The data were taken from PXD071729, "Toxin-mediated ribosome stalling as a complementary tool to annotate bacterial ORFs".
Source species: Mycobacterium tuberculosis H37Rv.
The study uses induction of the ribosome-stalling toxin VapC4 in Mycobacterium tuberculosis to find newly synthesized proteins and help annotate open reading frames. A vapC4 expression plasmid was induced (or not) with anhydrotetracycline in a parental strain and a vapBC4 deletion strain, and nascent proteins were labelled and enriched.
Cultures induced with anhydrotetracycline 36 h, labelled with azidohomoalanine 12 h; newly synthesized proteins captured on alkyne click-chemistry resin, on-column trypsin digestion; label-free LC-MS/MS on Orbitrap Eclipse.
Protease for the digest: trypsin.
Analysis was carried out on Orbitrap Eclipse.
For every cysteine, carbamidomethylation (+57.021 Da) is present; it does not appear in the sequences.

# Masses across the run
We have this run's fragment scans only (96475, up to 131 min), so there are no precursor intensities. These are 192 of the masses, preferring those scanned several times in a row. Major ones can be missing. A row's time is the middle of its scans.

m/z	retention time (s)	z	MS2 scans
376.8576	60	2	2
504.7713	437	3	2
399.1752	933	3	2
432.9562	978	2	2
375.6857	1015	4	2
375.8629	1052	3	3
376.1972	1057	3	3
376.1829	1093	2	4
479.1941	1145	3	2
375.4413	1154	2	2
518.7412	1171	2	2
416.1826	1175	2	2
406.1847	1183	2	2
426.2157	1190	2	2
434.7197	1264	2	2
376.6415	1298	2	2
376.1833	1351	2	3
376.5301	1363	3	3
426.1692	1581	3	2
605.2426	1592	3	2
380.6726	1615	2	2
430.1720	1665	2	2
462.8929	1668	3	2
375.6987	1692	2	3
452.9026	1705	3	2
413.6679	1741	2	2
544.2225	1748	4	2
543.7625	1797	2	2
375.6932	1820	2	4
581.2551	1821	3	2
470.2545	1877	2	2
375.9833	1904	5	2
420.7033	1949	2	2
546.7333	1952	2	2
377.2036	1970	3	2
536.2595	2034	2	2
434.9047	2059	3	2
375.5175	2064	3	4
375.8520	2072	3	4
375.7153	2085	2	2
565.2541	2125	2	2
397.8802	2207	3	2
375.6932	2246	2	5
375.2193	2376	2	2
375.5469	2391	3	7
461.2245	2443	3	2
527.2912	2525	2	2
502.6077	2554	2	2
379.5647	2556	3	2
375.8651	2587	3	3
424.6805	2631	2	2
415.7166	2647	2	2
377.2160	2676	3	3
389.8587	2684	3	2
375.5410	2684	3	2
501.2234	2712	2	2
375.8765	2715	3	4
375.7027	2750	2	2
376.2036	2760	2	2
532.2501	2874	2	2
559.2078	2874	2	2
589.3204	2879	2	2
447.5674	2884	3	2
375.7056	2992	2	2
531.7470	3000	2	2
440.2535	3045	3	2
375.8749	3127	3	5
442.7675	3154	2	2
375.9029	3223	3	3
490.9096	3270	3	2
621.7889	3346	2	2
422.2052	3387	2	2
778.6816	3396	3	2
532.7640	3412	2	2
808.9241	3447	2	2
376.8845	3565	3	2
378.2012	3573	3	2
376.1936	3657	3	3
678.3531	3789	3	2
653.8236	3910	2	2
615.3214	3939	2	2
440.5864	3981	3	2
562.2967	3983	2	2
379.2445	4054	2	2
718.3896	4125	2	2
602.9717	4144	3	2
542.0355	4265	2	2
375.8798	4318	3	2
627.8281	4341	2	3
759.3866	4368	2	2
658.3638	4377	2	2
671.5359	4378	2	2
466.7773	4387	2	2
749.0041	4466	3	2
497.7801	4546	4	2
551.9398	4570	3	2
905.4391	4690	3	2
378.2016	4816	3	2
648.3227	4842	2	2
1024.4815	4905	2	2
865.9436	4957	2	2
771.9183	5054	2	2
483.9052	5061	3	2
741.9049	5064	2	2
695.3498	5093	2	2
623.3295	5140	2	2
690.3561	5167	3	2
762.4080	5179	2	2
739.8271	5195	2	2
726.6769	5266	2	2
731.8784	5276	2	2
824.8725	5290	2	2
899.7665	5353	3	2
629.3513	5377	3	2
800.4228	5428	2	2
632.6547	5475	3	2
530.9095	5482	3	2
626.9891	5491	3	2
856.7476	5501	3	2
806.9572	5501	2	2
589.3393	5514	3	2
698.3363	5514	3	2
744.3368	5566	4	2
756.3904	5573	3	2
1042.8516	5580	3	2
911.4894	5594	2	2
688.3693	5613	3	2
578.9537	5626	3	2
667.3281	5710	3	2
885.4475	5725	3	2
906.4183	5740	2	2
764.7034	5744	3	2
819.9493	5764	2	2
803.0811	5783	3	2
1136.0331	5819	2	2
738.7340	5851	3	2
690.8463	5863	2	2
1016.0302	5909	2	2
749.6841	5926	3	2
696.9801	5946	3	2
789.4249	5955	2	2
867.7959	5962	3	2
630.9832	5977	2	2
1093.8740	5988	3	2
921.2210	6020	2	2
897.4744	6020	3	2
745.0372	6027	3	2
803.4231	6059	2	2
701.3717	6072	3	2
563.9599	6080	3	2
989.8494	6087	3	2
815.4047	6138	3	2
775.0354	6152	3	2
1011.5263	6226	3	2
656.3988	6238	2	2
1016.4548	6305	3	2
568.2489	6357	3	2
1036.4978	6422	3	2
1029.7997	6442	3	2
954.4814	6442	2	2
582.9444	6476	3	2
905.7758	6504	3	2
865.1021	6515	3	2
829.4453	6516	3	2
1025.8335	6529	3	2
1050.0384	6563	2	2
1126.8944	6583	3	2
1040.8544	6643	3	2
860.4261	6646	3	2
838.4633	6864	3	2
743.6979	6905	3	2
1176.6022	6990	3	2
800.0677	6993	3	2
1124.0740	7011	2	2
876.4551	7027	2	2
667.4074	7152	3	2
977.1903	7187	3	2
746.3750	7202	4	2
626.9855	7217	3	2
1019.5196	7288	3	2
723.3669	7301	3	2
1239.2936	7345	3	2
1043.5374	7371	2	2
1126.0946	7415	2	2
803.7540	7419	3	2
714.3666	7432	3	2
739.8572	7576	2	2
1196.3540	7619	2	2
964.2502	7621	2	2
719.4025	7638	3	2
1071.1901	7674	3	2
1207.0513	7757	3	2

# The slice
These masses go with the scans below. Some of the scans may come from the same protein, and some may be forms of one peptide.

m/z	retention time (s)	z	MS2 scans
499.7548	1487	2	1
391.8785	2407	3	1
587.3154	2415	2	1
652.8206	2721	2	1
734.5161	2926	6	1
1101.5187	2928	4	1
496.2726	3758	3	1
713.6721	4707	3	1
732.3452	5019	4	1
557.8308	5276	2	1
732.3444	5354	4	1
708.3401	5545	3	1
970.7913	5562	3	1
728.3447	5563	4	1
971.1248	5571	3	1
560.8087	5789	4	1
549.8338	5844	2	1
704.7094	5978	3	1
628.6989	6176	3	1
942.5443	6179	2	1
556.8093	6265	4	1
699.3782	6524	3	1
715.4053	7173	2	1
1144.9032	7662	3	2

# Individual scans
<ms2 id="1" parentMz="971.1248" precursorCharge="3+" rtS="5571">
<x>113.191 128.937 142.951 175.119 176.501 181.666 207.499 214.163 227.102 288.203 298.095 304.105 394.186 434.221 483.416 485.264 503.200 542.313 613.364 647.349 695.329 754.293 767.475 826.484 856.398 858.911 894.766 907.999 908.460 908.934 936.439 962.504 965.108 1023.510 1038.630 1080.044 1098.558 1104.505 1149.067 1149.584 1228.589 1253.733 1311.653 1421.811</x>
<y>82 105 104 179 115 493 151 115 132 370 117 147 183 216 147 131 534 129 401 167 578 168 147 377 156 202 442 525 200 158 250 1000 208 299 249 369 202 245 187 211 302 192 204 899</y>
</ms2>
Best match: NNPECHLMVVLVDERPEEVTDMQR picked at isotope +1, 0.90
Protein: Transcription termination factor Rho (rho, P9WHF3)
Interpreted peaks:
* 175.12 = y1
* 434.22 = y3
* 695.33 = y11(2+)
* 858.91 = y14(2+)
* 894.77 = y22(3+)
* 908.46 = y15(2+)
* 965.11 = precursor-NH3(3+)
* 1023.51 = y17(2+)
* 1080.04 = y18(2+)
* 1104.51 = y9
* 1228.59 = y20(2+)

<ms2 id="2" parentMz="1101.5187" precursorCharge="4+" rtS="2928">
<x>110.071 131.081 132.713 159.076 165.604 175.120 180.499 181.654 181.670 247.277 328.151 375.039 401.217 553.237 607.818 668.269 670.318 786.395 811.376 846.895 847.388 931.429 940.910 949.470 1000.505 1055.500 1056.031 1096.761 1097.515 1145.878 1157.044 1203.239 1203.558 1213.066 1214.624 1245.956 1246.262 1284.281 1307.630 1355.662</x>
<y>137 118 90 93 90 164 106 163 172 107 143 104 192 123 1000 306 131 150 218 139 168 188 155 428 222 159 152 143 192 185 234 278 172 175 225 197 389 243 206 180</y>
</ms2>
Best match: SAQEHDKGDRPPSSEAPATQGEQTPTEQIDSQSQQVRPER picked at isotope +1, 0.85
Protein: Transcription termination factor Rho (rho, P9WHF3)
Interpreted peaks:
* 110.07 = imm. H
* 131.08 = a2
* 159.08 = b2
* 175.12 = y1
* 328.15 = internal-PTE
* 401.22 = y3
* 553.24 = b5
* 607.82 = y10(2+)
* 668.27 = b6
* 811.38 = b15(2+)
* 846.90 = b16(2+)
* 949.47 = y16(2+)
* 1055.50 = y18-NH3(2+)
* 1096.76 = precursor-H2O(4+)
* 1157.04 = y20(2+)
* 1203.56 = b11-H2O
* 1214.62 = y10
* 1355.66 = y24(2+)

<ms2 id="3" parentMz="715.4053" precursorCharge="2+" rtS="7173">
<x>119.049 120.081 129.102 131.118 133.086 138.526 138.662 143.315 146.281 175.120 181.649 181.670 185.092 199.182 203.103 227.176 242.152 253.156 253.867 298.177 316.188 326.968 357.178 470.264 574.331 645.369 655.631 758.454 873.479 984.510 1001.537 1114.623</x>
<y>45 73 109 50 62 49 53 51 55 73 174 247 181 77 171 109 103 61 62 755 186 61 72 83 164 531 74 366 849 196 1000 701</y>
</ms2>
Best match: TTILQDIANAITR, 0.99
Protein: Transcription termination factor Rho (rho, P9WHF3)
Interpreted peaks:
* 175.12 = y1
* 185.09 = b2-H2O
* 199.18 = internal-IL-CO
* 203.10 = b2
* 227.18 = internal-IL
* 242.15 = internal-LQ
* 298.18 = b3-H2O
* 316.19 = b3
* 357.18 = internal-LQD
* 470.26 = internal-ILQD
* 574.33 = y5
* 645.37 = y6
* 758.45 = y7
* 873.48 = y8
* 984.51 = y9-NH3
* 1001.54 = y9
* 1114.62 = y10

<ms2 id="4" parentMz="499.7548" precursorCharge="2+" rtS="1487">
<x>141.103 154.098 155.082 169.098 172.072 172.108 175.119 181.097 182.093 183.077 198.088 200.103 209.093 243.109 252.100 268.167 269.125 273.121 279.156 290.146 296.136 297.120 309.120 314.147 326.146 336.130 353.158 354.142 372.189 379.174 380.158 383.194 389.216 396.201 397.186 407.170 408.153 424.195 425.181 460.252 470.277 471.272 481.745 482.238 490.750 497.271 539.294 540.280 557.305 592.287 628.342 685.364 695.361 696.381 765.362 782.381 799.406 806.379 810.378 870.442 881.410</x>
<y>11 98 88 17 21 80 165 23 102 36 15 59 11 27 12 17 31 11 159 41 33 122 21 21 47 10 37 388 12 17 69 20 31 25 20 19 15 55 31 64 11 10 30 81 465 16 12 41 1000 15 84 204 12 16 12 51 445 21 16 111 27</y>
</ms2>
Best match: QANGAPAVDR, 0.99
Protein: Transcription termination factor Rho (rho, P9WHF3)
Interpreted peaks:
* 141.10 = internal-AP-CO
* 169.10 = internal-AP
* 172.07 = internal-NG
* 172.11 = a2
* 175.12 = y1
* 182.09 = b2-H2O
* 183.08 = b2-NH3
* 200.10 = b2
* 243.11 = internal-ANG
* 268.17 = internal-PAV
* 273.12 = y2-NH3
* 279.16 = y5(2+)
* 290.15 = y2
* 296.14 = b3-H2O
* 297.12 = b3-NH3
* 314.15 = b3
* 353.16 = b4-H2O
* 354.14 = b4-NH3
* 372.19 = y3-NH3
* 383.19 = internal-PAVD
* 389.22 = y3
* 424.20 = b5-H2O
* 425.18 = b5-NH3
* 460.25 = y4
* 490.75 = precursor-H2O(2+)
* 539.29 = y5-H2O
* 540.28 = y5-NH3
* 557.31 = y5
* 592.29 = b7-H2O
* 628.34 = y6
* 685.36 = y7
* 782.38 = y8-NH3
* 799.41 = y8
* 806.38 = b9-H2O
* 870.44 = y9

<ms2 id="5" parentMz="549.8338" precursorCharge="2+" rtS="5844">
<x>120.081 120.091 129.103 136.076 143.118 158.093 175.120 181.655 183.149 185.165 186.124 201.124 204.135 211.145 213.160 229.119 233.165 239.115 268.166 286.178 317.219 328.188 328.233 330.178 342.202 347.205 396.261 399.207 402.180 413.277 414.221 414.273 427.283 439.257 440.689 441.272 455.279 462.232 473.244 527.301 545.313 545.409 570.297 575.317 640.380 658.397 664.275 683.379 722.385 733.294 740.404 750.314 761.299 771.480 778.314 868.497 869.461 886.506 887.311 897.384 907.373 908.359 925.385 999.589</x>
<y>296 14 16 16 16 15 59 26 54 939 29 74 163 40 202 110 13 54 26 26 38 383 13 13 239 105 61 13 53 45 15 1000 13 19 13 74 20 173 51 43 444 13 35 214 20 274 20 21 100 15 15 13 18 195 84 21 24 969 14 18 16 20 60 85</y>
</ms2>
Best match: VIDLIMPIGK, 0.99
Protein: Transcription termination factor Rho (rho, P9WHF3)
Interpreted peaks:
* 129.10 = y1-H2O
* 183.15 = internal-PI-CO
* 185.17 = a2
* 186.12 = y2-H2O
* 201.12 = internal-ID-CO
* 204.14 = y2
* 211.15 = internal-PI
* 213.16 = b2
* 229.12 = internal-ID
* 268.17 = internal-PIG
* 317.22 = y3
* 328.19 = b3
* 342.20 = internal-IDL
* 396.26 = y4-H2O
* 399.21 = internal-MPIG
* 413.28 = a4
* 414.27 = y4
* 441.27 = b4
* 473.24 = internal-DLIM
* 545.31 = y5
* 658.40 = y6
* 771.48 = y7
* 868.50 = y8-H2O
* 886.51 = y8
* 999.59 = y9
Likely interfering peptide: THYFDNFFLDATR, charge 3, m/z 549.59; its peaks: y1 175.12, b2 239.12, y3 347.21, b3 402.18, y4 462.23, y5 575.32, b5 664.28, y6 722.39, b6 778.31, b7 925.39

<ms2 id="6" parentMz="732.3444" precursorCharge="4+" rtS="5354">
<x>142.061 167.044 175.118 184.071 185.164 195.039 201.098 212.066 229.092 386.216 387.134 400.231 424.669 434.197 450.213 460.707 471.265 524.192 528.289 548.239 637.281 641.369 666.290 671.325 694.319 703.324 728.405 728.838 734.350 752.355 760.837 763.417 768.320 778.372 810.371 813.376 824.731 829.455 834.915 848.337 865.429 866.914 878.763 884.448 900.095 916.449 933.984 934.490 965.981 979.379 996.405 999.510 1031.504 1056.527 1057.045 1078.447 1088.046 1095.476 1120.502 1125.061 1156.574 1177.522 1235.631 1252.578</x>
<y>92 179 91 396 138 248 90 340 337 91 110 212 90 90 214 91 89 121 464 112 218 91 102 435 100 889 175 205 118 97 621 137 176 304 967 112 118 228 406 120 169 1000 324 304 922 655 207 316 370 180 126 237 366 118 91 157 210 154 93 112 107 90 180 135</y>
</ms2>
Best match: NNPECHLMVVLVDERPEEVTDM[+15.9949]QR, 0.99
Protein: Transcription termination factor Rho (rho, P9WHF3)
Interpreted peaks:
* 175.12 = y1
* 201.10 = a2
* 212.07 = b2-NH3
* 229.09 = b2
* 386.22 = y3-CH4SO
* 387.13 = internal-PEC
* 424.67 = b7-NH3(2+)
* 450.21 = y3
* 524.19 = internal-PECH
* 548.24 = b9(2+)
* 637.28 = internal-PECHL
* 666.29 = y5
* 671.33 = y11-CH4SO(2+)
* 694.32 = y11-H2O(2+)
* 703.32 = y11(2+)
* 728.84 = y12-CH4SO(2+)
* 752.36 = b13-H2O(2+)
* 760.84 = y12(2+)
* 768.32 = internal-PECHLM
* 778.37 = y13-CH4SO(2+)
* 810.37 = y13(2+)
* 824.73 = y20(3+)
* 834.92 = y14-CH4SO(2+)
* 848.34 = b7-NH3
* 866.91 = y14(2+)
* 884.45 = y15-CH4SO(2+)
* 900.10 = y22(3+)
* 916.45 = y15(2+)
* 933.98 = y16-CH4SO(2+)
* 934.49 = y16-CH4SO(2+) M+1
* 965.98 = y16(2+)
* 979.38 = b8-NH3
* 996.41 = b8
* 999.51 = y17-CH4SO(2+)
* 1031.50 = y17(2+)
* 1078.45 = b9-NH3
* 1088.05 = y18(2+)
* 1095.48 = b9
* 1120.50 = y9
* 1156.57 = y19(2+)
* 1177.52 = b10-NH3
Likely interfering peptide: HSVLAEDLSQDGLTSLGAPGAR, charge 3, m/z 732.04; its peaks: y4 400.23, y5 471.27, y6 528.29, y8 728.41, y9 829.46, b12 1252.58

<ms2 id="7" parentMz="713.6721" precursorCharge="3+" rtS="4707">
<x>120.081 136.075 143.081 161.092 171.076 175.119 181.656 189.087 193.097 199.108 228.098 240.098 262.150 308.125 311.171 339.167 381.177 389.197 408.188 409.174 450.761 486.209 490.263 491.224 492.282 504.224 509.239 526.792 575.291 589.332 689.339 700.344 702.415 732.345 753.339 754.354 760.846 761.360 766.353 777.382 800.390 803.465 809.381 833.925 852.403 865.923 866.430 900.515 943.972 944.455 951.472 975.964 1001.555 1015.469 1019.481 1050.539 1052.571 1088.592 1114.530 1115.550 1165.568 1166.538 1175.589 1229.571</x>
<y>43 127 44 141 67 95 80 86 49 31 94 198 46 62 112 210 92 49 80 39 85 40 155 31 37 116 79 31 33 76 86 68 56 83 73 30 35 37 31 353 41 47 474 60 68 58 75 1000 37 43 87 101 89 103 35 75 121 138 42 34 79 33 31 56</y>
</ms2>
Best match: TSGYLPGPHDVYVSM[+15.9949]NMVR, 0.60; or TSGYLPGPHDVYVSMNM[+15.9949]VR, 0.35
Protein: Transcription termination factor Rho (rho, P9WHF3)
Interpreted peaks for the leading candidate:
* 136.08 = imm. Y
* 161.09 = a2
* 171.08 = b2-H2O
* 175.12 = y1
* 189.09 = b2
* 228.10 = b3-H2O
* 308.13 = internal-SGY
* 381.18 = a4
* 409.17 = b4
* 504.22 = internal-PGPHD
* 689.34 = y6-CH4SO
* 700.34 = y12-CH4SO(2+)
* 732.35 = y12(2+)
* 753.34 = y6
* 760.85 = y13(2+)
* 777.38 = y14-CH4SO(2+)
* 809.38 = y14(2+)
* 833.93 = y15-CH4SO(2+)
* 852.40 = y7
* 865.92 = y15(2+)
* 866.43 = y15(2+) M+1
* 951.47 = y8-CH4SO
* 975.96 = y17(2+)
* 1015.47 = y8
* 1019.48 = y18(2+)
* 1050.54 = y9-CH4SO
* 1114.53 = y9
* 1165.57 = y10-CH4SO
* 1229.57 = y10

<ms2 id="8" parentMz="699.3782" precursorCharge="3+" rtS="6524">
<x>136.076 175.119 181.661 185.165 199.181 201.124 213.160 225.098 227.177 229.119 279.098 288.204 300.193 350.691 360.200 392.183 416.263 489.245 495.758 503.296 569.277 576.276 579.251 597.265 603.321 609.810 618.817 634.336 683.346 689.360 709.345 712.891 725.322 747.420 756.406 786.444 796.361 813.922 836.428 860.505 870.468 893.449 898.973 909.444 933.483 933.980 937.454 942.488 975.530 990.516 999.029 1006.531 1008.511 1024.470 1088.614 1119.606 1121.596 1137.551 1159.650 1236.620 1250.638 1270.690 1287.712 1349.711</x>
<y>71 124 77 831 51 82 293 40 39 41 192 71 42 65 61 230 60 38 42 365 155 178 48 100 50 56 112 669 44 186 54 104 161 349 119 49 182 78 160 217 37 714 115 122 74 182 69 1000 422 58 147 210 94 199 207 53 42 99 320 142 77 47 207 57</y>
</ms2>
Best match: VLSGLDSHQAIDLLMSQLR, 0.99
Protein: Transcription termination factor Rho (rho, P9WHF3)
Interpreted peaks:
* 175.12 = y1
* 185.17 = a2
* 199.18 = internal-LL-CO
* 201.12 = internal-LS
* 213.16 = b2
* 225.10 = internal-SH
* 227.18 = internal-LL
* 229.12 = internal-LD
* 288.20 = y2
* 300.19 = b3
* 416.26 = y3
* 495.76 = b10-H2O(2+)
* 503.30 = y4
* 609.81 = b12-H2O(2+)
* 618.82 = b12(2+)
* 634.34 = y5
* 712.89 = y12(2+)
* 747.42 = y6
* 756.41 = y13(2+)
* 813.92 = y14(2+)
* 860.51 = y7
* 870.47 = y15(2+)
* 898.97 = y16(2+)
* 933.48 = y17-H2O(2+)
* 933.98 = y17-NH3(2+)
* 942.49 = y17(2+)
* 975.53 = y8
* 999.03 = y18(2+)
* 1008.51 = b10
* 1088.61 = y9
* 1121.60 = b11
* 1159.65 = y10
* 1236.62 = b12
* 1270.69 = y11-NH3
* 1287.71 = y11
* 1349.71 = b13
Likely interfering peptide: YDLLGFLSEGAGR, charge 2, m/z 699.36; its peaks: b2 279.10, y4 360.20, b3 392.18, y5 489.25, y6 576.28, y7 689.36, y8 836.43, y9 893.45, y10 1006.53

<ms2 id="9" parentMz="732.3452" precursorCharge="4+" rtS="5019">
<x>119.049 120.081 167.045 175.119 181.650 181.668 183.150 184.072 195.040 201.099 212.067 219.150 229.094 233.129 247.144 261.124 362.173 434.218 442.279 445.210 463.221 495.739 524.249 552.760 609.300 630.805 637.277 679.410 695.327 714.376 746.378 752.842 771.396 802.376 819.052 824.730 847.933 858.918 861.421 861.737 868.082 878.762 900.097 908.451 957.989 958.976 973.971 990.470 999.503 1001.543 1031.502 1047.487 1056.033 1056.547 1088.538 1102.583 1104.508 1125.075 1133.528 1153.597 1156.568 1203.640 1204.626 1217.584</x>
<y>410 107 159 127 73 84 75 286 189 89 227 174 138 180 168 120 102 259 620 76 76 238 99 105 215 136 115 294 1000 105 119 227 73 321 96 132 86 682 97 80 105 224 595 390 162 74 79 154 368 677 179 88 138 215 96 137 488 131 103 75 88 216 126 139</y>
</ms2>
Same precursor as scan 6, but 6 min earlier. A modification may sit on another residue here, which would move the fragments between the two sites. Recurring here: scan 6's b2, y1, y17(2+), y19(2+), y20(3+) and y22(3+).
Best match: NNPECHLM[+15.9949]VVLVDERPEEVTDMQR, 0.99
Protein: Transcription termination factor Rho (rho, P9WHF3)
Interpreted peaks:
* 175.12 = y1
* 201.10 = a2
* 212.07 = b2-NH3
* 229.09 = b2
* 434.22 = y3
* 552.76 = y9(2+)
* 630.81 = y10(2+)
* 637.28 = internal-PECHL
* 695.33 = y11(2+)
* 752.84 = y12(2+)
* 771.40 = y19(3+)
* 802.38 = y13(2+)
* 824.73 = y20(3+)
* 858.92 = y14(2+)
* 900.10 = y22(3+)
* 908.45 = y15(2+)
* 957.99 = y16(2+)
* 999.50 = y17-CH4SO(2+)
* 1031.50 = y17(2+)
* 1104.51 = y9
* 1156.57 = y19(2+)

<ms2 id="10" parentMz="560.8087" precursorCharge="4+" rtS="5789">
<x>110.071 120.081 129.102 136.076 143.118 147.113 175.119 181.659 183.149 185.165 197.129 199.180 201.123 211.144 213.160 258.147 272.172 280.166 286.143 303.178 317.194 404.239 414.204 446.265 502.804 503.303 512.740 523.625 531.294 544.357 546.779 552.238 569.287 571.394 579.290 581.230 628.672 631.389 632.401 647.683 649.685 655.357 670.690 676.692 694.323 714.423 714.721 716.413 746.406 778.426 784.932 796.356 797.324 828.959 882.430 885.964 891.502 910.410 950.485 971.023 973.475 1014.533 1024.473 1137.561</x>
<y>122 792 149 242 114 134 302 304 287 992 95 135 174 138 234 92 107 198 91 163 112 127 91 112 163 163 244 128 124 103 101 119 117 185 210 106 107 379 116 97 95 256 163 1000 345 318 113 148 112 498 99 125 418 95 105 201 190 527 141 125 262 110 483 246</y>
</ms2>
Against scan 8, this peptide measures about 144.09 Da heavier. Recurring here: scan 8's b2. Shifted by that mass, divided by the ion's charge: that scan's y5 to 778.43 (y6 here), y6 to 891.50 (y7 here), y12(2+) to 784.93 (y13(2+) here), y14(2+) to 885.96 (y15(2+) here), y16(2+) to 971.02 (y17(2+) here).
Best match: VLSGLDSHQAIDLLM[+15.9949]SQLRK, 0.99
Protein: Transcription termination factor Rho (rho, P9WHF3)
Interpreted peaks:
* 110.07 = imm. H
* 129.10 = y1-H2O
* 147.11 = y1
* 185.17 = a2
* 213.16 = b2
* 258.15 = internal-LSG
* 502.80 = y8(2+)
* 503.30 = y8(2+) M+1
* 523.63 = y13(3+)
* 544.36 = y4
* 628.67 = y16(3+)
* 631.39 = y5
* 647.68 = y17(3+)
* 676.69 = y18(3+)
* 714.42 = y6-CH4SO
* 778.43 = y6
* 784.93 = y13(2+)
* 885.96 = y15(2+)
* 891.50 = y7
* 971.02 = y17(2+)
* 1014.53 = y18(2+)

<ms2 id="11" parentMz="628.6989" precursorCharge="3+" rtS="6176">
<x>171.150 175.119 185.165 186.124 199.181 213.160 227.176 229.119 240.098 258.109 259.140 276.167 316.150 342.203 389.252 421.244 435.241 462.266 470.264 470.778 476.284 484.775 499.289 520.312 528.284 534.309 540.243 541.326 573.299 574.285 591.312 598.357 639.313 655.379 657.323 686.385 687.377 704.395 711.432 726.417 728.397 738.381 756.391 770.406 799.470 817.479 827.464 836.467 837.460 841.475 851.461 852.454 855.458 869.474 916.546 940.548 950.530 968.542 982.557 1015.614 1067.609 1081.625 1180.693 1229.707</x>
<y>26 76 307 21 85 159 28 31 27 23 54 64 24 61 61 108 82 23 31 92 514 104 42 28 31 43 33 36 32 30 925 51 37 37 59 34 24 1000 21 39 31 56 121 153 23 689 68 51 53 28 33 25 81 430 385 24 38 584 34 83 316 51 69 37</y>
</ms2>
Best match: LVEQGKDVVVLLDSITR, 0.99
Protein: Transcription termination factor Rho (rho, P9WHF3)
Interpreted peaks:
* 175.12 = y1
* 185.17 = a2
* 186.12 = y3-H2O(2+)
* 199.18 = internal-LL-CO
* 213.16 = b2
* 227.18 = internal-LL
* 229.12 = internal-VE
* 240.10 = internal-EQ-H2O
* 258.11 = internal-EQ
* 259.14 = y2-NH3
* 276.17 = y2
* 316.15 = internal-LDS
* 342.20 = b3
* 389.25 = y3
* 435.24 = b8(2+)
* 470.26 = b4
* 476.28 = y4
* 484.78 = b9(2+)
* 534.31 = b10(2+)
* 573.30 = y5-H2O
* 574.29 = y5-NH3
* 591.31 = y5
* 655.38 = b6
* 686.39 = y6-H2O
* 704.40 = y6
* 770.41 = b7
* 799.47 = y7-H2O
* 817.48 = y7
* 827.46 = y15-H2O(2+)
* 836.47 = y15(2+)
* 841.48 = a8
* 851.46 = b8-H2O
* 852.45 = b8-NH3
* 869.47 = b8
* 916.55 = y8
* 940.55 = a9
* 950.53 = b9-H2O
* 968.54 = b9
* 1015.61 = y9
* 1067.61 = b10
* 1180.69 = b11
* 1229.71 = y11

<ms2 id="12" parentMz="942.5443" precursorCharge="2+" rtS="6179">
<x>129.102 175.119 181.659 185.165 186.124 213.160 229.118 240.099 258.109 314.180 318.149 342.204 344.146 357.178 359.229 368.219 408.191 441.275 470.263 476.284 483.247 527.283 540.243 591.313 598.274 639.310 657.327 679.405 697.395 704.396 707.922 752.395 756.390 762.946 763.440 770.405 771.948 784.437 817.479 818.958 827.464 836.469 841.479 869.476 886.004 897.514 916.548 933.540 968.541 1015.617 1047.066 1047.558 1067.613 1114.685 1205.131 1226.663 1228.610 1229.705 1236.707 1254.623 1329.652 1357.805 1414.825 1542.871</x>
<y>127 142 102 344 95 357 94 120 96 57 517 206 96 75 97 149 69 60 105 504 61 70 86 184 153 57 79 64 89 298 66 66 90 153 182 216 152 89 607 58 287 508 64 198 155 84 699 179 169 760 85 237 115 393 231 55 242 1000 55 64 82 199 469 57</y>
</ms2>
Same neutral mass as scan 11, at another charge and at about the same time. Shared peaks include scan 11's y4, y5, y6, y7, y8, y9, y11 and y15(2+).
Best match: LVEQGKDVVVLLDSITR, 0.99
Protein: Transcription termination factor Rho (rho, P9WHF3)
Interpreted peaks:
* 175.12 = y1
* 185.17 = a2
* 186.12 = internal-GK
* 213.16 = b2
* 229.12 = internal-VE
* 240.10 = internal-EQ-H2O
* 258.11 = internal-EQ
* 314.18 = internal-QGK
* 342.20 = b3
* 357.18 = internal-VEQ
* 441.28 = internal-VLLD
* 470.26 = b4
* 476.28 = y4
* 527.28 = b5
* 591.31 = y5
* 679.41 = y12(2+)
* 704.40 = y6
* 707.92 = y13(2+)
* 752.40 = b7-H2O
* 762.95 = y14-H2O(2+)
* 763.44 = y14-NH3(2+)
* 770.41 = b7
* 771.95 = y14(2+)
* 817.48 = y7
* 827.46 = y15-H2O(2+)
* 836.47 = y15(2+)
* 841.48 = a8
* 869.48 = b8
* 886.00 = y16(2+)
* 916.55 = y8
* 933.54 = precursor-H2O(2+)
* 968.54 = b9
* 1015.62 = y9
* 1067.61 = b10
* 1114.69 = y10
* 1229.71 = y11
* 1357.81 = y12
* 1414.83 = y13

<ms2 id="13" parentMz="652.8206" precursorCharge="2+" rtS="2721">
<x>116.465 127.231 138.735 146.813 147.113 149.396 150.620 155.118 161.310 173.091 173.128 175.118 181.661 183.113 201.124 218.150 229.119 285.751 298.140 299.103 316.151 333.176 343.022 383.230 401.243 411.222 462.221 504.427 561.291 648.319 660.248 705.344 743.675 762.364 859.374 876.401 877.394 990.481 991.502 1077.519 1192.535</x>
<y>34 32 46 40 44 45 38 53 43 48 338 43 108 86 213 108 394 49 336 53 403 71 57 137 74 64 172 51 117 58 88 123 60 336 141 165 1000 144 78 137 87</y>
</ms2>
Best match: LDSINGGSVEDAK, 0.99
Protein: Transcription termination factor Rho (rho, P9WHF3)
Interpreted peaks:
* 147.11 = y1
* 201.12 = a2
* 218.15 = y2
* 229.12 = b2
* 298.14 = b3-H2O
* 316.15 = b3
* 333.18 = y3
* 411.22 = b4-H2O
* 462.22 = y4
* 561.29 = y5
* 648.32 = y6
* 705.34 = y7
* 762.36 = y8
* 859.37 = y9-NH3
* 876.40 = y9

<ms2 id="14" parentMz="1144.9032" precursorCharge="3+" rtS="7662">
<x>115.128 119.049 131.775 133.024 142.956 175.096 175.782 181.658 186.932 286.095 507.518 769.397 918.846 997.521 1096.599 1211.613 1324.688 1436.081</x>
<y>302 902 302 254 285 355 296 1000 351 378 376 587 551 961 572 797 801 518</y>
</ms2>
Best match: SGDGAEAELREDDVVQPVAGILDVLDNYAFVR, 0.60
Protein: Transcription termination factor Rho (rho, P9WHF3), if the peptide is right
Interpreted peaks:
* 769.40 = y6
* 997.52 = y8
* 1096.60 = y9
* 1211.61 = y10
* 1324.69 = y11

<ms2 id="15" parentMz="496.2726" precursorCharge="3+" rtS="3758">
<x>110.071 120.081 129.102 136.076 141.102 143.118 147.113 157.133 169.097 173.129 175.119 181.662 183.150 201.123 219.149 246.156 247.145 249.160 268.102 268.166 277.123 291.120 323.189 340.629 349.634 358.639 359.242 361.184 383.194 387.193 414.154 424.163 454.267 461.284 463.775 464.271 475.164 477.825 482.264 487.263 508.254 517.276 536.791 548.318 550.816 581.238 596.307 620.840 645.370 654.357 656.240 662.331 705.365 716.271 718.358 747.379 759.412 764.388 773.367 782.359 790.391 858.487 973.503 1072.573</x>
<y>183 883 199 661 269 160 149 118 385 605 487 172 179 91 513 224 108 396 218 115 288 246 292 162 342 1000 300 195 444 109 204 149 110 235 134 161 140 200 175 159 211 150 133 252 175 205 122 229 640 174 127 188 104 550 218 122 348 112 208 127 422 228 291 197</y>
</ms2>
Best match: VFPAVDVNPSGTRK, 0.99
Protein: Transcription termination factor Rho (rho, P9WHF3)
Interpreted peaks:
* 120.08 = imm. F
* 129.10 = y1-H2O
* 147.11 = y1
* 219.15 = a2
* 247.15 = b2
* 268.17 = internal-PAV
* 323.19 = y6(2+)
* 383.19 = internal-PAVD
* 461.28 = y4
* 482.26 = internal-PAVDV
* 487.26 = y9(2+)
* 536.79 = y10(2+)
* 548.32 = y5
* 596.31 = internal-PAVDVN
* 620.84 = y12(2+)
* 645.37 = y6
* 662.33 = b13-NH3(2+)
* 759.41 = y7
* 858.49 = y8
* 973.50 = y9
* 1072.57 = y10

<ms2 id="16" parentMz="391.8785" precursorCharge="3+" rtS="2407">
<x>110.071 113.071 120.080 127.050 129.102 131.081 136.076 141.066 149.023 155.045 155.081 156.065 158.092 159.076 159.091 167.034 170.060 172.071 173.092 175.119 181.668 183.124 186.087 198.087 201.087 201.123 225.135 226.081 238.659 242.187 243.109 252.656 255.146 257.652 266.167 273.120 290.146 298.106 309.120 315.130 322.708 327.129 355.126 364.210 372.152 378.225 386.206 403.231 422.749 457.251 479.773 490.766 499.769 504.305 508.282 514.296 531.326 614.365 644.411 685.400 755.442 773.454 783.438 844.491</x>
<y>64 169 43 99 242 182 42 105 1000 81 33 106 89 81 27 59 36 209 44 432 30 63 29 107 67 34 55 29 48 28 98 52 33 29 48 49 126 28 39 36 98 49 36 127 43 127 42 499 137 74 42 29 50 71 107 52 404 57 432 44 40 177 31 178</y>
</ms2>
Best match: GTGNAELKLDR, 0.99
Protein: Transcription termination factor Rho (rho, P9WHF3)
Interpreted peaks:
* 131.08 = a2
* 141.07 = b2-H2O
* 158.09 = y1-NH3
* 159.08 = b2
* 172.07 = internal-GN
* 173.09 = internal-AE-CO
* 175.12 = y1
* 186.09 = internal-NA
* 198.09 = b3-H2O
* 201.09 = internal-AE
* 242.19 = internal-LK
* 243.11 = internal-GNA
* 257.65 = y4-NH3(2+)
* 266.17 = y4(2+)
* 273.12 = y2-NH3
* 290.15 = y2
* 315.13 = internal-NAE
* 322.71 = y5(2+)
* 372.15 = internal-GNAE
* 378.23 = y6-H2O(2+)
* 386.21 = b8(2+)
* 403.23 = y3
* 422.75 = y7(2+)
* 479.77 = y8(2+)
* 499.77 = y9-NH3(2+)
* 508.28 = y9(2+)
* 514.30 = y4-NH3
* 531.33 = y4
* 644.41 = y5
* 755.44 = y6-H2O
* 773.45 = y6
* 844.49 = y7

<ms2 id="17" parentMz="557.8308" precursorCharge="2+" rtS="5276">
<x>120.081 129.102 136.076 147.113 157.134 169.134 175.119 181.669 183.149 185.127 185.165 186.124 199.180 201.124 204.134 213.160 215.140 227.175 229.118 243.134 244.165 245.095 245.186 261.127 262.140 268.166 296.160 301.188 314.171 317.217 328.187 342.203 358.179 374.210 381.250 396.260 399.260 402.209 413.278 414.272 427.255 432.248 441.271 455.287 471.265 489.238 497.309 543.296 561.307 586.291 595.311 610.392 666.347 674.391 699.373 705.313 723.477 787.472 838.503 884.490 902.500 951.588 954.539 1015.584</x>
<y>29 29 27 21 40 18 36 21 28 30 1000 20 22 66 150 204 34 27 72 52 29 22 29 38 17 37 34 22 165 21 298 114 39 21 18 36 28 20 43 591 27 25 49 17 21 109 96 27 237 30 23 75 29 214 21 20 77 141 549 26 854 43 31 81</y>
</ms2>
Relative to scan 5, the neutral mass is about 15.99 Da heavier. The peaks in common include that scan's b2, b3, b4, y2, y3 and y4. Moved by the same mass: that scan's y5 to 561.31, y6 to 674.39, y7 to 787.47, y8 to 902.50, y9 to 1015.58.
Best match: VIDLIM[+15.9949]PIGK, 0.99
Protein: Transcription termination factor Rho (rho, P9WHF3)
Interpreted peaks:
* 129.10 = y1-H2O
* 147.11 = y1
* 185.17 = a2
* 186.12 = y2-H2O
* 199.18 = internal-LI-CO
* 201.12 = internal-ID-CO
* 204.13 = y2
* 213.16 = b2
* 227.18 = internal-LI
* 229.12 = internal-ID
* 245.10 = internal-M[+15.9949]P
* 261.13 = internal-IM[+15.9949]
* 268.17 = internal-PIG
* 317.22 = y3
* 328.19 = b3
* 342.20 = internal-IDL
* 358.18 = internal-IM[+15.9949]P
* 374.21 = internal-LIM[+15.9949]
* 396.26 = y4-H2O
* 413.28 = a4
* 414.27 = y4
* 441.27 = b4
* 455.29 = internal-IDLI
* 471.27 = internal-LIM[+15.9949]P
* 489.24 = internal-DLIM[+15.9949]
* 497.31 = y5-CH4SO
* 561.31 = y5
* 610.39 = y6-CH4SO
* 674.39 = y6
* 723.48 = y7-CH4SO
* 787.47 = y7
* 838.50 = y8-CH4SO
* 884.49 = y8-H2O
* 902.50 = y8
* 951.59 = y9-CH4SO
* 1015.58 = y9

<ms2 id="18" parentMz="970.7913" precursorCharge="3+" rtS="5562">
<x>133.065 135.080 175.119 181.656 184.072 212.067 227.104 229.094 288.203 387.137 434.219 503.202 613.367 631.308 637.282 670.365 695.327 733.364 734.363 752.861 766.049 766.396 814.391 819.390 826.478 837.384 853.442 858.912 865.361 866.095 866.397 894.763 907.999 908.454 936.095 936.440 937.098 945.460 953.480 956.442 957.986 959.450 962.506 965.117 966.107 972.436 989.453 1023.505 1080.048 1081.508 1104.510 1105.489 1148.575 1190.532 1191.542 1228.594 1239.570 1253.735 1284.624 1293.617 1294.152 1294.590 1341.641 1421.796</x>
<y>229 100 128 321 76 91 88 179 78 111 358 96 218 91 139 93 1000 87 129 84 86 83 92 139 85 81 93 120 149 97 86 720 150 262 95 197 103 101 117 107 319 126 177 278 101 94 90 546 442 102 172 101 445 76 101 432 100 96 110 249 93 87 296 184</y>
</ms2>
Compared with scan 6, this peptide measures about 16.00 Da lighter. Recurring here: that scan's b2 and y1. Shifted by that mass, divided by the ion's charge: scan 6's y3 to 434.22, y9 to 1104.51, y11(2+) to 695.33, y14(2+) to 858.91, y15(2+) to 908.45.
Best match: NNPECHLMVVLVDERPEEVTDMQR, 0.99
Protein: Transcription termination factor Rho (rho, P9WHF3)
Interpreted peaks:
* 175.12 = y1
* 212.07 = b2-NH3
* 227.10 = internal-PE
* 229.09 = b2
* 387.14 = internal-PEC
* 434.22 = y3
* 637.28 = internal-PECHL
* 695.33 = y11(2+)
* 858.91 = y14(2+)
* 865.36 = b7
* 894.76 = y22(3+)
* 908.45 = y15(2+)
* 957.99 = y16(2+)
* 965.12 = precursor-NH3(3+)
* 1023.51 = y17(2+)
* 1080.05 = y18(2+)
* 1081.51 = b18(2+)
* 1104.51 = y9
* 1148.58 = y19(2+)
* 1228.59 = y20(2+)
* 1341.64 = y22(2+)

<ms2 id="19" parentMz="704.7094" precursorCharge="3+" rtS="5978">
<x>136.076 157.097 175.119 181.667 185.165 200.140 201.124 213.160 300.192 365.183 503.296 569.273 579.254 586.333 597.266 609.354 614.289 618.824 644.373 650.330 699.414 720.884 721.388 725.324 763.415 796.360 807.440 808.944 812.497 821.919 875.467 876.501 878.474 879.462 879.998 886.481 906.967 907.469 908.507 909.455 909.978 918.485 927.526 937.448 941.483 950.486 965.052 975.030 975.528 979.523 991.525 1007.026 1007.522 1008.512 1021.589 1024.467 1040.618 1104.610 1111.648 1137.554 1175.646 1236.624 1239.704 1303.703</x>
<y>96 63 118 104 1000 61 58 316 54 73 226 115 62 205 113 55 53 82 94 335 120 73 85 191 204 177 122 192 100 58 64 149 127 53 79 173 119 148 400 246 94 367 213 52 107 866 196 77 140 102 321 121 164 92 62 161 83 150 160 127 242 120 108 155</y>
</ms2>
Compared with scan 8, this peptide measures about 15.99 Da heavier. The peaks in common include scan 8's b2, b3, b10, b12, y1 and y4. Moved by the same mass: scan 8's y5 to 650.33, y6 to 763.42, y7 to 876.50, y8 to 991.53, y9 to 1104.61.
Best match: VLSGLDSHQAIDLLM[+15.9949]SQLR, 0.99
Protein: Transcription termination factor Rho (rho, P9WHF3)
Interpreted peaks:
* 175.12 = y1
* 185.17 = a2
* 201.12 = internal-LS
* 213.16 = b2
* 300.19 = b3
* 503.30 = y4
* 586.33 = y5-CH4SO
* 650.33 = y5
* 699.41 = y6-CH4SO
* 720.88 = y12(2+)
* 721.39 = y12(2+) M+1
* 763.42 = y6
* 812.50 = y7-CH4SO
* 821.92 = y14(2+)
* 876.50 = y7
* 906.97 = y16(2+)
* 907.47 = y16(2+) M+1
* 918.49 = y17-CH4SO(2+)
* 927.53 = y8-CH4SO
* 941.48 = y17-H2O(2+)
* 950.49 = y17(2+)
* 975.03 = y18-CH4SO(2+)
* 975.53 = y18-CH4SO(2+) M+1
* 991.53 = y8
* 1007.03 = y18(2+)
* 1007.52 = y18(2+) M+1
* 1008.51 = b10
* 1040.62 = y9-CH4SO
* 1104.61 = y9
* 1111.65 = y10-CH4SO
* 1175.65 = y10
* 1236.62 = b12
* 1239.70 = y11-CH4SO
* 1303.70 = y11

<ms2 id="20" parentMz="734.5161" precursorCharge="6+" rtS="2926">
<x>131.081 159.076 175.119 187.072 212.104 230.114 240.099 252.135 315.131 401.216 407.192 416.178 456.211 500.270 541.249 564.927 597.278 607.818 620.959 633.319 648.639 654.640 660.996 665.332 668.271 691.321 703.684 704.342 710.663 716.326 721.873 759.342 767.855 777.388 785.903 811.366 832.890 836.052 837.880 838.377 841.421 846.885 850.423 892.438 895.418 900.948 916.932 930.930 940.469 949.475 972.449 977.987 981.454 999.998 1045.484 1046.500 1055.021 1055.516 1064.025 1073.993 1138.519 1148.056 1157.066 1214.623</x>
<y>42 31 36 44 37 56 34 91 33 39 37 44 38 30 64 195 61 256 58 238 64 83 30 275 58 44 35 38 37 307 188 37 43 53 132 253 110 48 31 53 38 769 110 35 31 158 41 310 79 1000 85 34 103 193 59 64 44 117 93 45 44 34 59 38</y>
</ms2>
Best match: SAQEHDKGDRPPSSEAPATQGEQTPTEQIDSQSQQVRPER, 0.99
Protein: Transcription termination factor Rho (rho, P9WHF3)
Interpreted peaks:
* 131.08 = a2
* 159.08 = b2
* 175.12 = y1
* 187.07 = internal-GE
* 212.10 = internal-TQ-H2O
* 230.11 = internal-TQ
* 315.13 = internal-QGE
* 401.22 = y3
* 416.18 = b4
* 456.21 = internal-EQTP
* 500.27 = y8(2+)
* 541.25 = b15(3+)
* 564.93 = b16(3+)
* 597.28 = b17(3+)
* 607.82 = y10(2+)
* 620.96 = b18(3+)
* 633.32 = y16(3+)
* 654.64 = b19(3+)
* 665.33 = y11(2+)
* 668.27 = b6
* 716.33 = b21(3+)
* 721.87 = y12(2+)
* 759.34 = b22(3+)
* 777.39 = y13-NH3(2+)
* 785.90 = y13(2+)
* 811.37 = b15(2+)
* 837.88 = b16-H2O(2+)
* 838.38 = b16-NH3(2+)
* 841.42 = y14-H2O(2+)
* 846.89 = b16(2+)
* 850.42 = y14(2+)
* 892.44 = y15-NH3(2+)
* 895.42 = b17(2+)
* 900.95 = y15(2+)
* 930.93 = b18(2+)
* 940.47 = y16-H2O(2+)
* 949.48 = y16(2+)
* 972.45 = b19-H2O(2+)
* 981.45 = b19(2+)
* 1000.00 = y17(2+)
* 1045.48 = b20(2+)
* 1055.02 = y18-H2O(2+)
* 1055.52 = y18-NH3(2+)
* 1064.03 = y18(2+)
* 1073.99 = b21(2+)
* 1138.52 = b22(2+)
* 1148.06 = y20-H2O(2+)
* 1157.07 = y20(2+)
* 1214.62 = y10

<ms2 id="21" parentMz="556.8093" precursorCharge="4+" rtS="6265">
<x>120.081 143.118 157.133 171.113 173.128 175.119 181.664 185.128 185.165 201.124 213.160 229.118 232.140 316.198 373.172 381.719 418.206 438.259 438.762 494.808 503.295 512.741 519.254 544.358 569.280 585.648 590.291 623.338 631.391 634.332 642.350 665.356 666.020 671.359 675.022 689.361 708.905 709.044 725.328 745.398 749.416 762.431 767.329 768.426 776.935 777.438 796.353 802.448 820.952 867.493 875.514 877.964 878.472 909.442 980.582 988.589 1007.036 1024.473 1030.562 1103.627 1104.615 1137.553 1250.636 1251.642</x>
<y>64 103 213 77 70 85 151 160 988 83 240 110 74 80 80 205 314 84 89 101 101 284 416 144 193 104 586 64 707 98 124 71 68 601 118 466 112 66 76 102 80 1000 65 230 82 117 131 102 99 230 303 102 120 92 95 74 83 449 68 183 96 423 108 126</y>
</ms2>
Against scan 10, the neutral mass is about 16.00 Da lighter. The peaks in common include scan 10's b2, y4 and y5. Shifted by that mass, divided by the ion's charge: scan 10's y6 to 762.43, y7 to 875.51, y8(2+) to 494.81, y13(2+) to 776.94, y15(2+) to 877.96.
Best match: VLSGLDSHQAIDLLMSQLRK, 0.99
Protein: Transcription termination factor Rho (rho, P9WHF3)
Interpreted peaks:
* 143.12 = internal-GL-CO
* 171.11 = internal-GL
* 173.13 = internal-LS-CO
* 185.17 = a2
* 201.12 = internal-LS
* 213.16 = b2
* 229.12 = internal-LD
* 316.20 = y5(2+)
* 373.17 = internal-SGLD
* 381.72 = y6(2+)
* 438.26 = y7(2+)
* 438.76 = y7(2+) M+1
* 494.81 = y8(2+)
* 544.36 = y4
* 585.65 = y15(3+)
* 623.34 = y16(3+)
* 631.39 = y5
* 642.35 = y17(3+)
* 671.36 = y18(3+)
* 745.40 = y6-NH3
* 762.43 = y6
* 768.43 = y13-NH3(2+)
* 776.94 = y13(2+)
* 777.44 = y13(2+) M+1
* 875.51 = y7
* 877.96 = y15(2+)
* 878.47 = y15(2+) M+1
* 988.59 = y8
* 1030.56 = b19-H2O(2+)
* 1103.63 = y9
Likely interfering peptide: ALVGQAVEVLVATGEGR, charge 3, m/z 556.98; its peaks: y1 175.12, b2 185.13, y2 232.14, y4 418.21, y5 519.25, y6 590.29, y7 689.36, y8 802.45, b9 867.49, b10 980.58

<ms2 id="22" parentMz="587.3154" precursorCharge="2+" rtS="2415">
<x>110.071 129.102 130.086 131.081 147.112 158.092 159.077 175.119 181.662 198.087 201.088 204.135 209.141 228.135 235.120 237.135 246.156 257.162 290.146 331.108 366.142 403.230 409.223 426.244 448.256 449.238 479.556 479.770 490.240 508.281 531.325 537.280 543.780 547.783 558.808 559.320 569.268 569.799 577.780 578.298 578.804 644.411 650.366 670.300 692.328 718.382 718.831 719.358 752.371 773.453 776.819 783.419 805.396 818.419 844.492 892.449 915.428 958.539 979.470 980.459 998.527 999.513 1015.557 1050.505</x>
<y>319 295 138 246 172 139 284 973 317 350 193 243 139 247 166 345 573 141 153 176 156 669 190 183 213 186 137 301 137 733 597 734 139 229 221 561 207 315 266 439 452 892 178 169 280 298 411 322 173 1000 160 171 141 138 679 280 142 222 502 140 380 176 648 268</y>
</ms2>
Same neutral mass as scan 16, in a different charge state and at about the same time. Recurring here: scan 16's y2, y3, y4, y5, y6, y7, y8(2+) and y9(2+).
Best match: GTGNAELKLDR, 0.99
Protein: Transcription termination factor Rho (rho, P9WHF3)
Interpreted peaks:
* 131.08 = a2
* 158.09 = y1-NH3
* 159.08 = b2
* 175.12 = y1
* 198.09 = b3-H2O
* 201.09 = internal-AE
* 290.15 = y2
* 403.23 = y3
* 479.77 = y8(2+)
* 508.28 = y9(2+)
* 531.33 = y4
* 558.81 = y10(2+)
* 578.80 = precursor-NH3(2+)
* 644.41 = y5
* 773.45 = y6
* 844.49 = y7
* 958.54 = y8
* 998.53 = y9-NH3
* 999.51 = b10
* 1015.56 = y9
Likely interfering peptide: HVTAQLSSSPSDSASSLNEHHR, charge 4, m/z 587.53; its peaks: b2 237.14, b4 409.22, y3 449.24, b5 537.28, b6 650.37, y5 692.33, y8 979.47, y9 1050.51

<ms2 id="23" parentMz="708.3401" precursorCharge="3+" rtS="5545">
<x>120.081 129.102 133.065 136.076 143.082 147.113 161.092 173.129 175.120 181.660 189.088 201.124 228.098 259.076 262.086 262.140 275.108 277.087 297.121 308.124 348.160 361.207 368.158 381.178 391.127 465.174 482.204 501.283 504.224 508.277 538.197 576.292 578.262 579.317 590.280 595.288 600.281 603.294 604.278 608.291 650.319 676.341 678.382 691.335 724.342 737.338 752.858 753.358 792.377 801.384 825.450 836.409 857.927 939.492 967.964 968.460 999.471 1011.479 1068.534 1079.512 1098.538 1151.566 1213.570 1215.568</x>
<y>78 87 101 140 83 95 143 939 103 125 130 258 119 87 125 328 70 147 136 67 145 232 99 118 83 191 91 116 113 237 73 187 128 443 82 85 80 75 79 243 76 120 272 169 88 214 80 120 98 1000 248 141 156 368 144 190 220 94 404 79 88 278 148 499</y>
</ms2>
Best match: TSGYLPGPHDVYVSMNMVR, 0.99
Protein: Transcription termination factor Rho (rho, P9WHF3)
Interpreted peaks:
* 136.08 = imm. Y
* 161.09 = a2
* 175.12 = y1
* 189.09 = b2
* 228.10 = b3-H2O
* 308.12 = internal-SGY
* 504.22 = b10-H2O(2+)
* 650.32 = y5
* 676.34 = b7
* 724.34 = y12(2+)
* 737.34 = y6
* 752.86 = y13(2+)
* 753.36 = y13(2+) M+1
* 792.38 = y14-H2O(2+)
* 801.38 = y14(2+)
* 836.41 = y7
* 857.93 = y15(2+)
* 967.96 = y17(2+)
* 968.46 = y17(2+) M+1
* 999.47 = y8
* 1011.48 = y18(2+)
* 1098.54 = y9
* 1213.57 = y10
Likely interfering peptide: TVM[+15.9949]ENFVAFVDK, charge 2, m/z 708.35; its peaks: y1 147.11, b2 201.12, y2 262.14, b3 348.16, y3 361.21, y4 508.28, y5 579.32, y6 678.38, y7 825.45, y8 939.49, y9 1068.53, y10 1215.57

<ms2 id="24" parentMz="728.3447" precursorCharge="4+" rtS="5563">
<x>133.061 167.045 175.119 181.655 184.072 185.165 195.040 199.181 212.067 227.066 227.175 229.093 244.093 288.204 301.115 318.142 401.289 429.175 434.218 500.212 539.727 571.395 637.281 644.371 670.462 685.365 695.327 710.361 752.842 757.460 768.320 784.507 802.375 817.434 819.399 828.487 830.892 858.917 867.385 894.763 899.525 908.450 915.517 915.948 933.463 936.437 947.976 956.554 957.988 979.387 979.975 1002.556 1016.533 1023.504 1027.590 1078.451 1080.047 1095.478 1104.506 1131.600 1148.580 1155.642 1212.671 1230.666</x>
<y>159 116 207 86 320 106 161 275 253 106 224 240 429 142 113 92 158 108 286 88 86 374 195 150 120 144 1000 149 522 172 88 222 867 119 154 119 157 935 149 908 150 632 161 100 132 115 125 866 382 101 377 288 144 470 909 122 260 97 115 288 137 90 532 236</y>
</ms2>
Same neutral mass as scan 18, in a different charge state and at about the same time. The peaks in common include that scan's y11(2+), y14(2+), y15(2+), y16(2+), y17(2+), y18(2+), y19(2+) and y22(3+).
Best match: NNPECHLMVVLVDERPEEVTDMQR, 0.99
Protein: Transcription termination factor Rho (rho, P9WHF3)
Interpreted peaks:
* 175.12 = y1
* 212.07 = b2-NH3
* 229.09 = b2
* 434.22 = y3
* 539.73 = b9-NH3(2+)
* 637.28 = internal-PECHL
* 695.33 = y11(2+)
* 752.84 = y12(2+)
* 768.32 = internal-PECHLM
* 802.38 = y13(2+)
* 819.40 = y20(3+)
* 858.92 = y14(2+)
* 894.76 = y22(3+)
* 908.45 = y15(2+)
* 957.99 = y16(2+)
* 979.39 = b8-NH3
* 1023.50 = y17(2+)
* 1078.45 = b9-NH3
* 1080.05 = y18(2+)
* 1095.48 = b9
* 1104.51 = y9
* 1148.58 = y19(2+)
Likely interfering peptide: ILVESSAIADVALR, charge 2, m/z 728.92; its peaks: b2 227.18, y2 288.20, y6 644.37, y7 757.46, y10 1002.56, y11 1131.60, y12 1230.67

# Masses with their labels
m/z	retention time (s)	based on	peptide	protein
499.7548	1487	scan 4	QANGAPAVDR	rho
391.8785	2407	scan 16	GTGNAELKLDR	rho
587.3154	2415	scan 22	GTGNAELKLDR	rho
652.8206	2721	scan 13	LDSINGGSVEDAK	rho
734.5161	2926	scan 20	SAQEHDKGDRPPSSEAPATQGEQTPTEQIDSQSQQVRPER	rho
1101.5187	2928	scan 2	SAQEHDKGDRPPSSEAPATQGEQTPTEQIDSQSQQVRPER picked at isotope +1	rho
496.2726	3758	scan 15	VFPAVDVNPSGTRK	rho
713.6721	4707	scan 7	TSGYLPGPHDVYVSM[+15.9949]NMVR (site uncertain)	rho
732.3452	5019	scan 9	NNPECHLM[+15.9949]VVLVDERPEEVTDMQR	rho
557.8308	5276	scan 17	VIDLIM[+15.9949]PIGK	rho
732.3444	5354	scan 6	NNPECHLMVVLVDERPEEVTDM[+15.9949]QR	rho
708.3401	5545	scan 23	TSGYLPGPHDVYVSMNMVR	rho
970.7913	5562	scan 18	NNPECHLMVVLVDERPEEVTDMQR	rho
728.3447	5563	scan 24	NNPECHLMVVLVDERPEEVTDMQR	rho
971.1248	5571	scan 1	NNPECHLMVVLVDERPEEVTDMQR picked at isotope +1	rho
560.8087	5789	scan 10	VLSGLDSHQAIDLLM[+15.9949]SQLRK	rho
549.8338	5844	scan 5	VIDLIMPIGK	rho
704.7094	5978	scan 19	VLSGLDSHQAIDLLM[+15.9949]SQLR	rho
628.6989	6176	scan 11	LVEQGKDVVVLLDSITR	rho
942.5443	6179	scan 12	LVEQGKDVVVLLDSITR	rho
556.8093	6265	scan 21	VLSGLDSHQAIDLLMSQLRK	rho
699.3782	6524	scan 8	VLSGLDSHQAIDLLMSQLR	rho
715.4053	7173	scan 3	TTILQDIANAITR	rho
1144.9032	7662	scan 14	SGDGAEAELREDDVVQPVAGILDVLDNYAFVR (uncertain)	rho, if the peptide is right

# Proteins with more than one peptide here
- Scans 1, 2, 3, 4, 5, 6, 7, 8, 9, 10, 11, 12, 13, 15, 16, 17, 18, 19, 20, 21, 22, 23 and 24: 12 peptides of Transcription termination factor Rho (rho, P9WHF3). These scans cover residues 75-124, 241-259, 294-306, 336-345, 360-396, 428-444, 512-522, 529-542 and 561-580 of its 602 residues. Scan 14 may belong here too.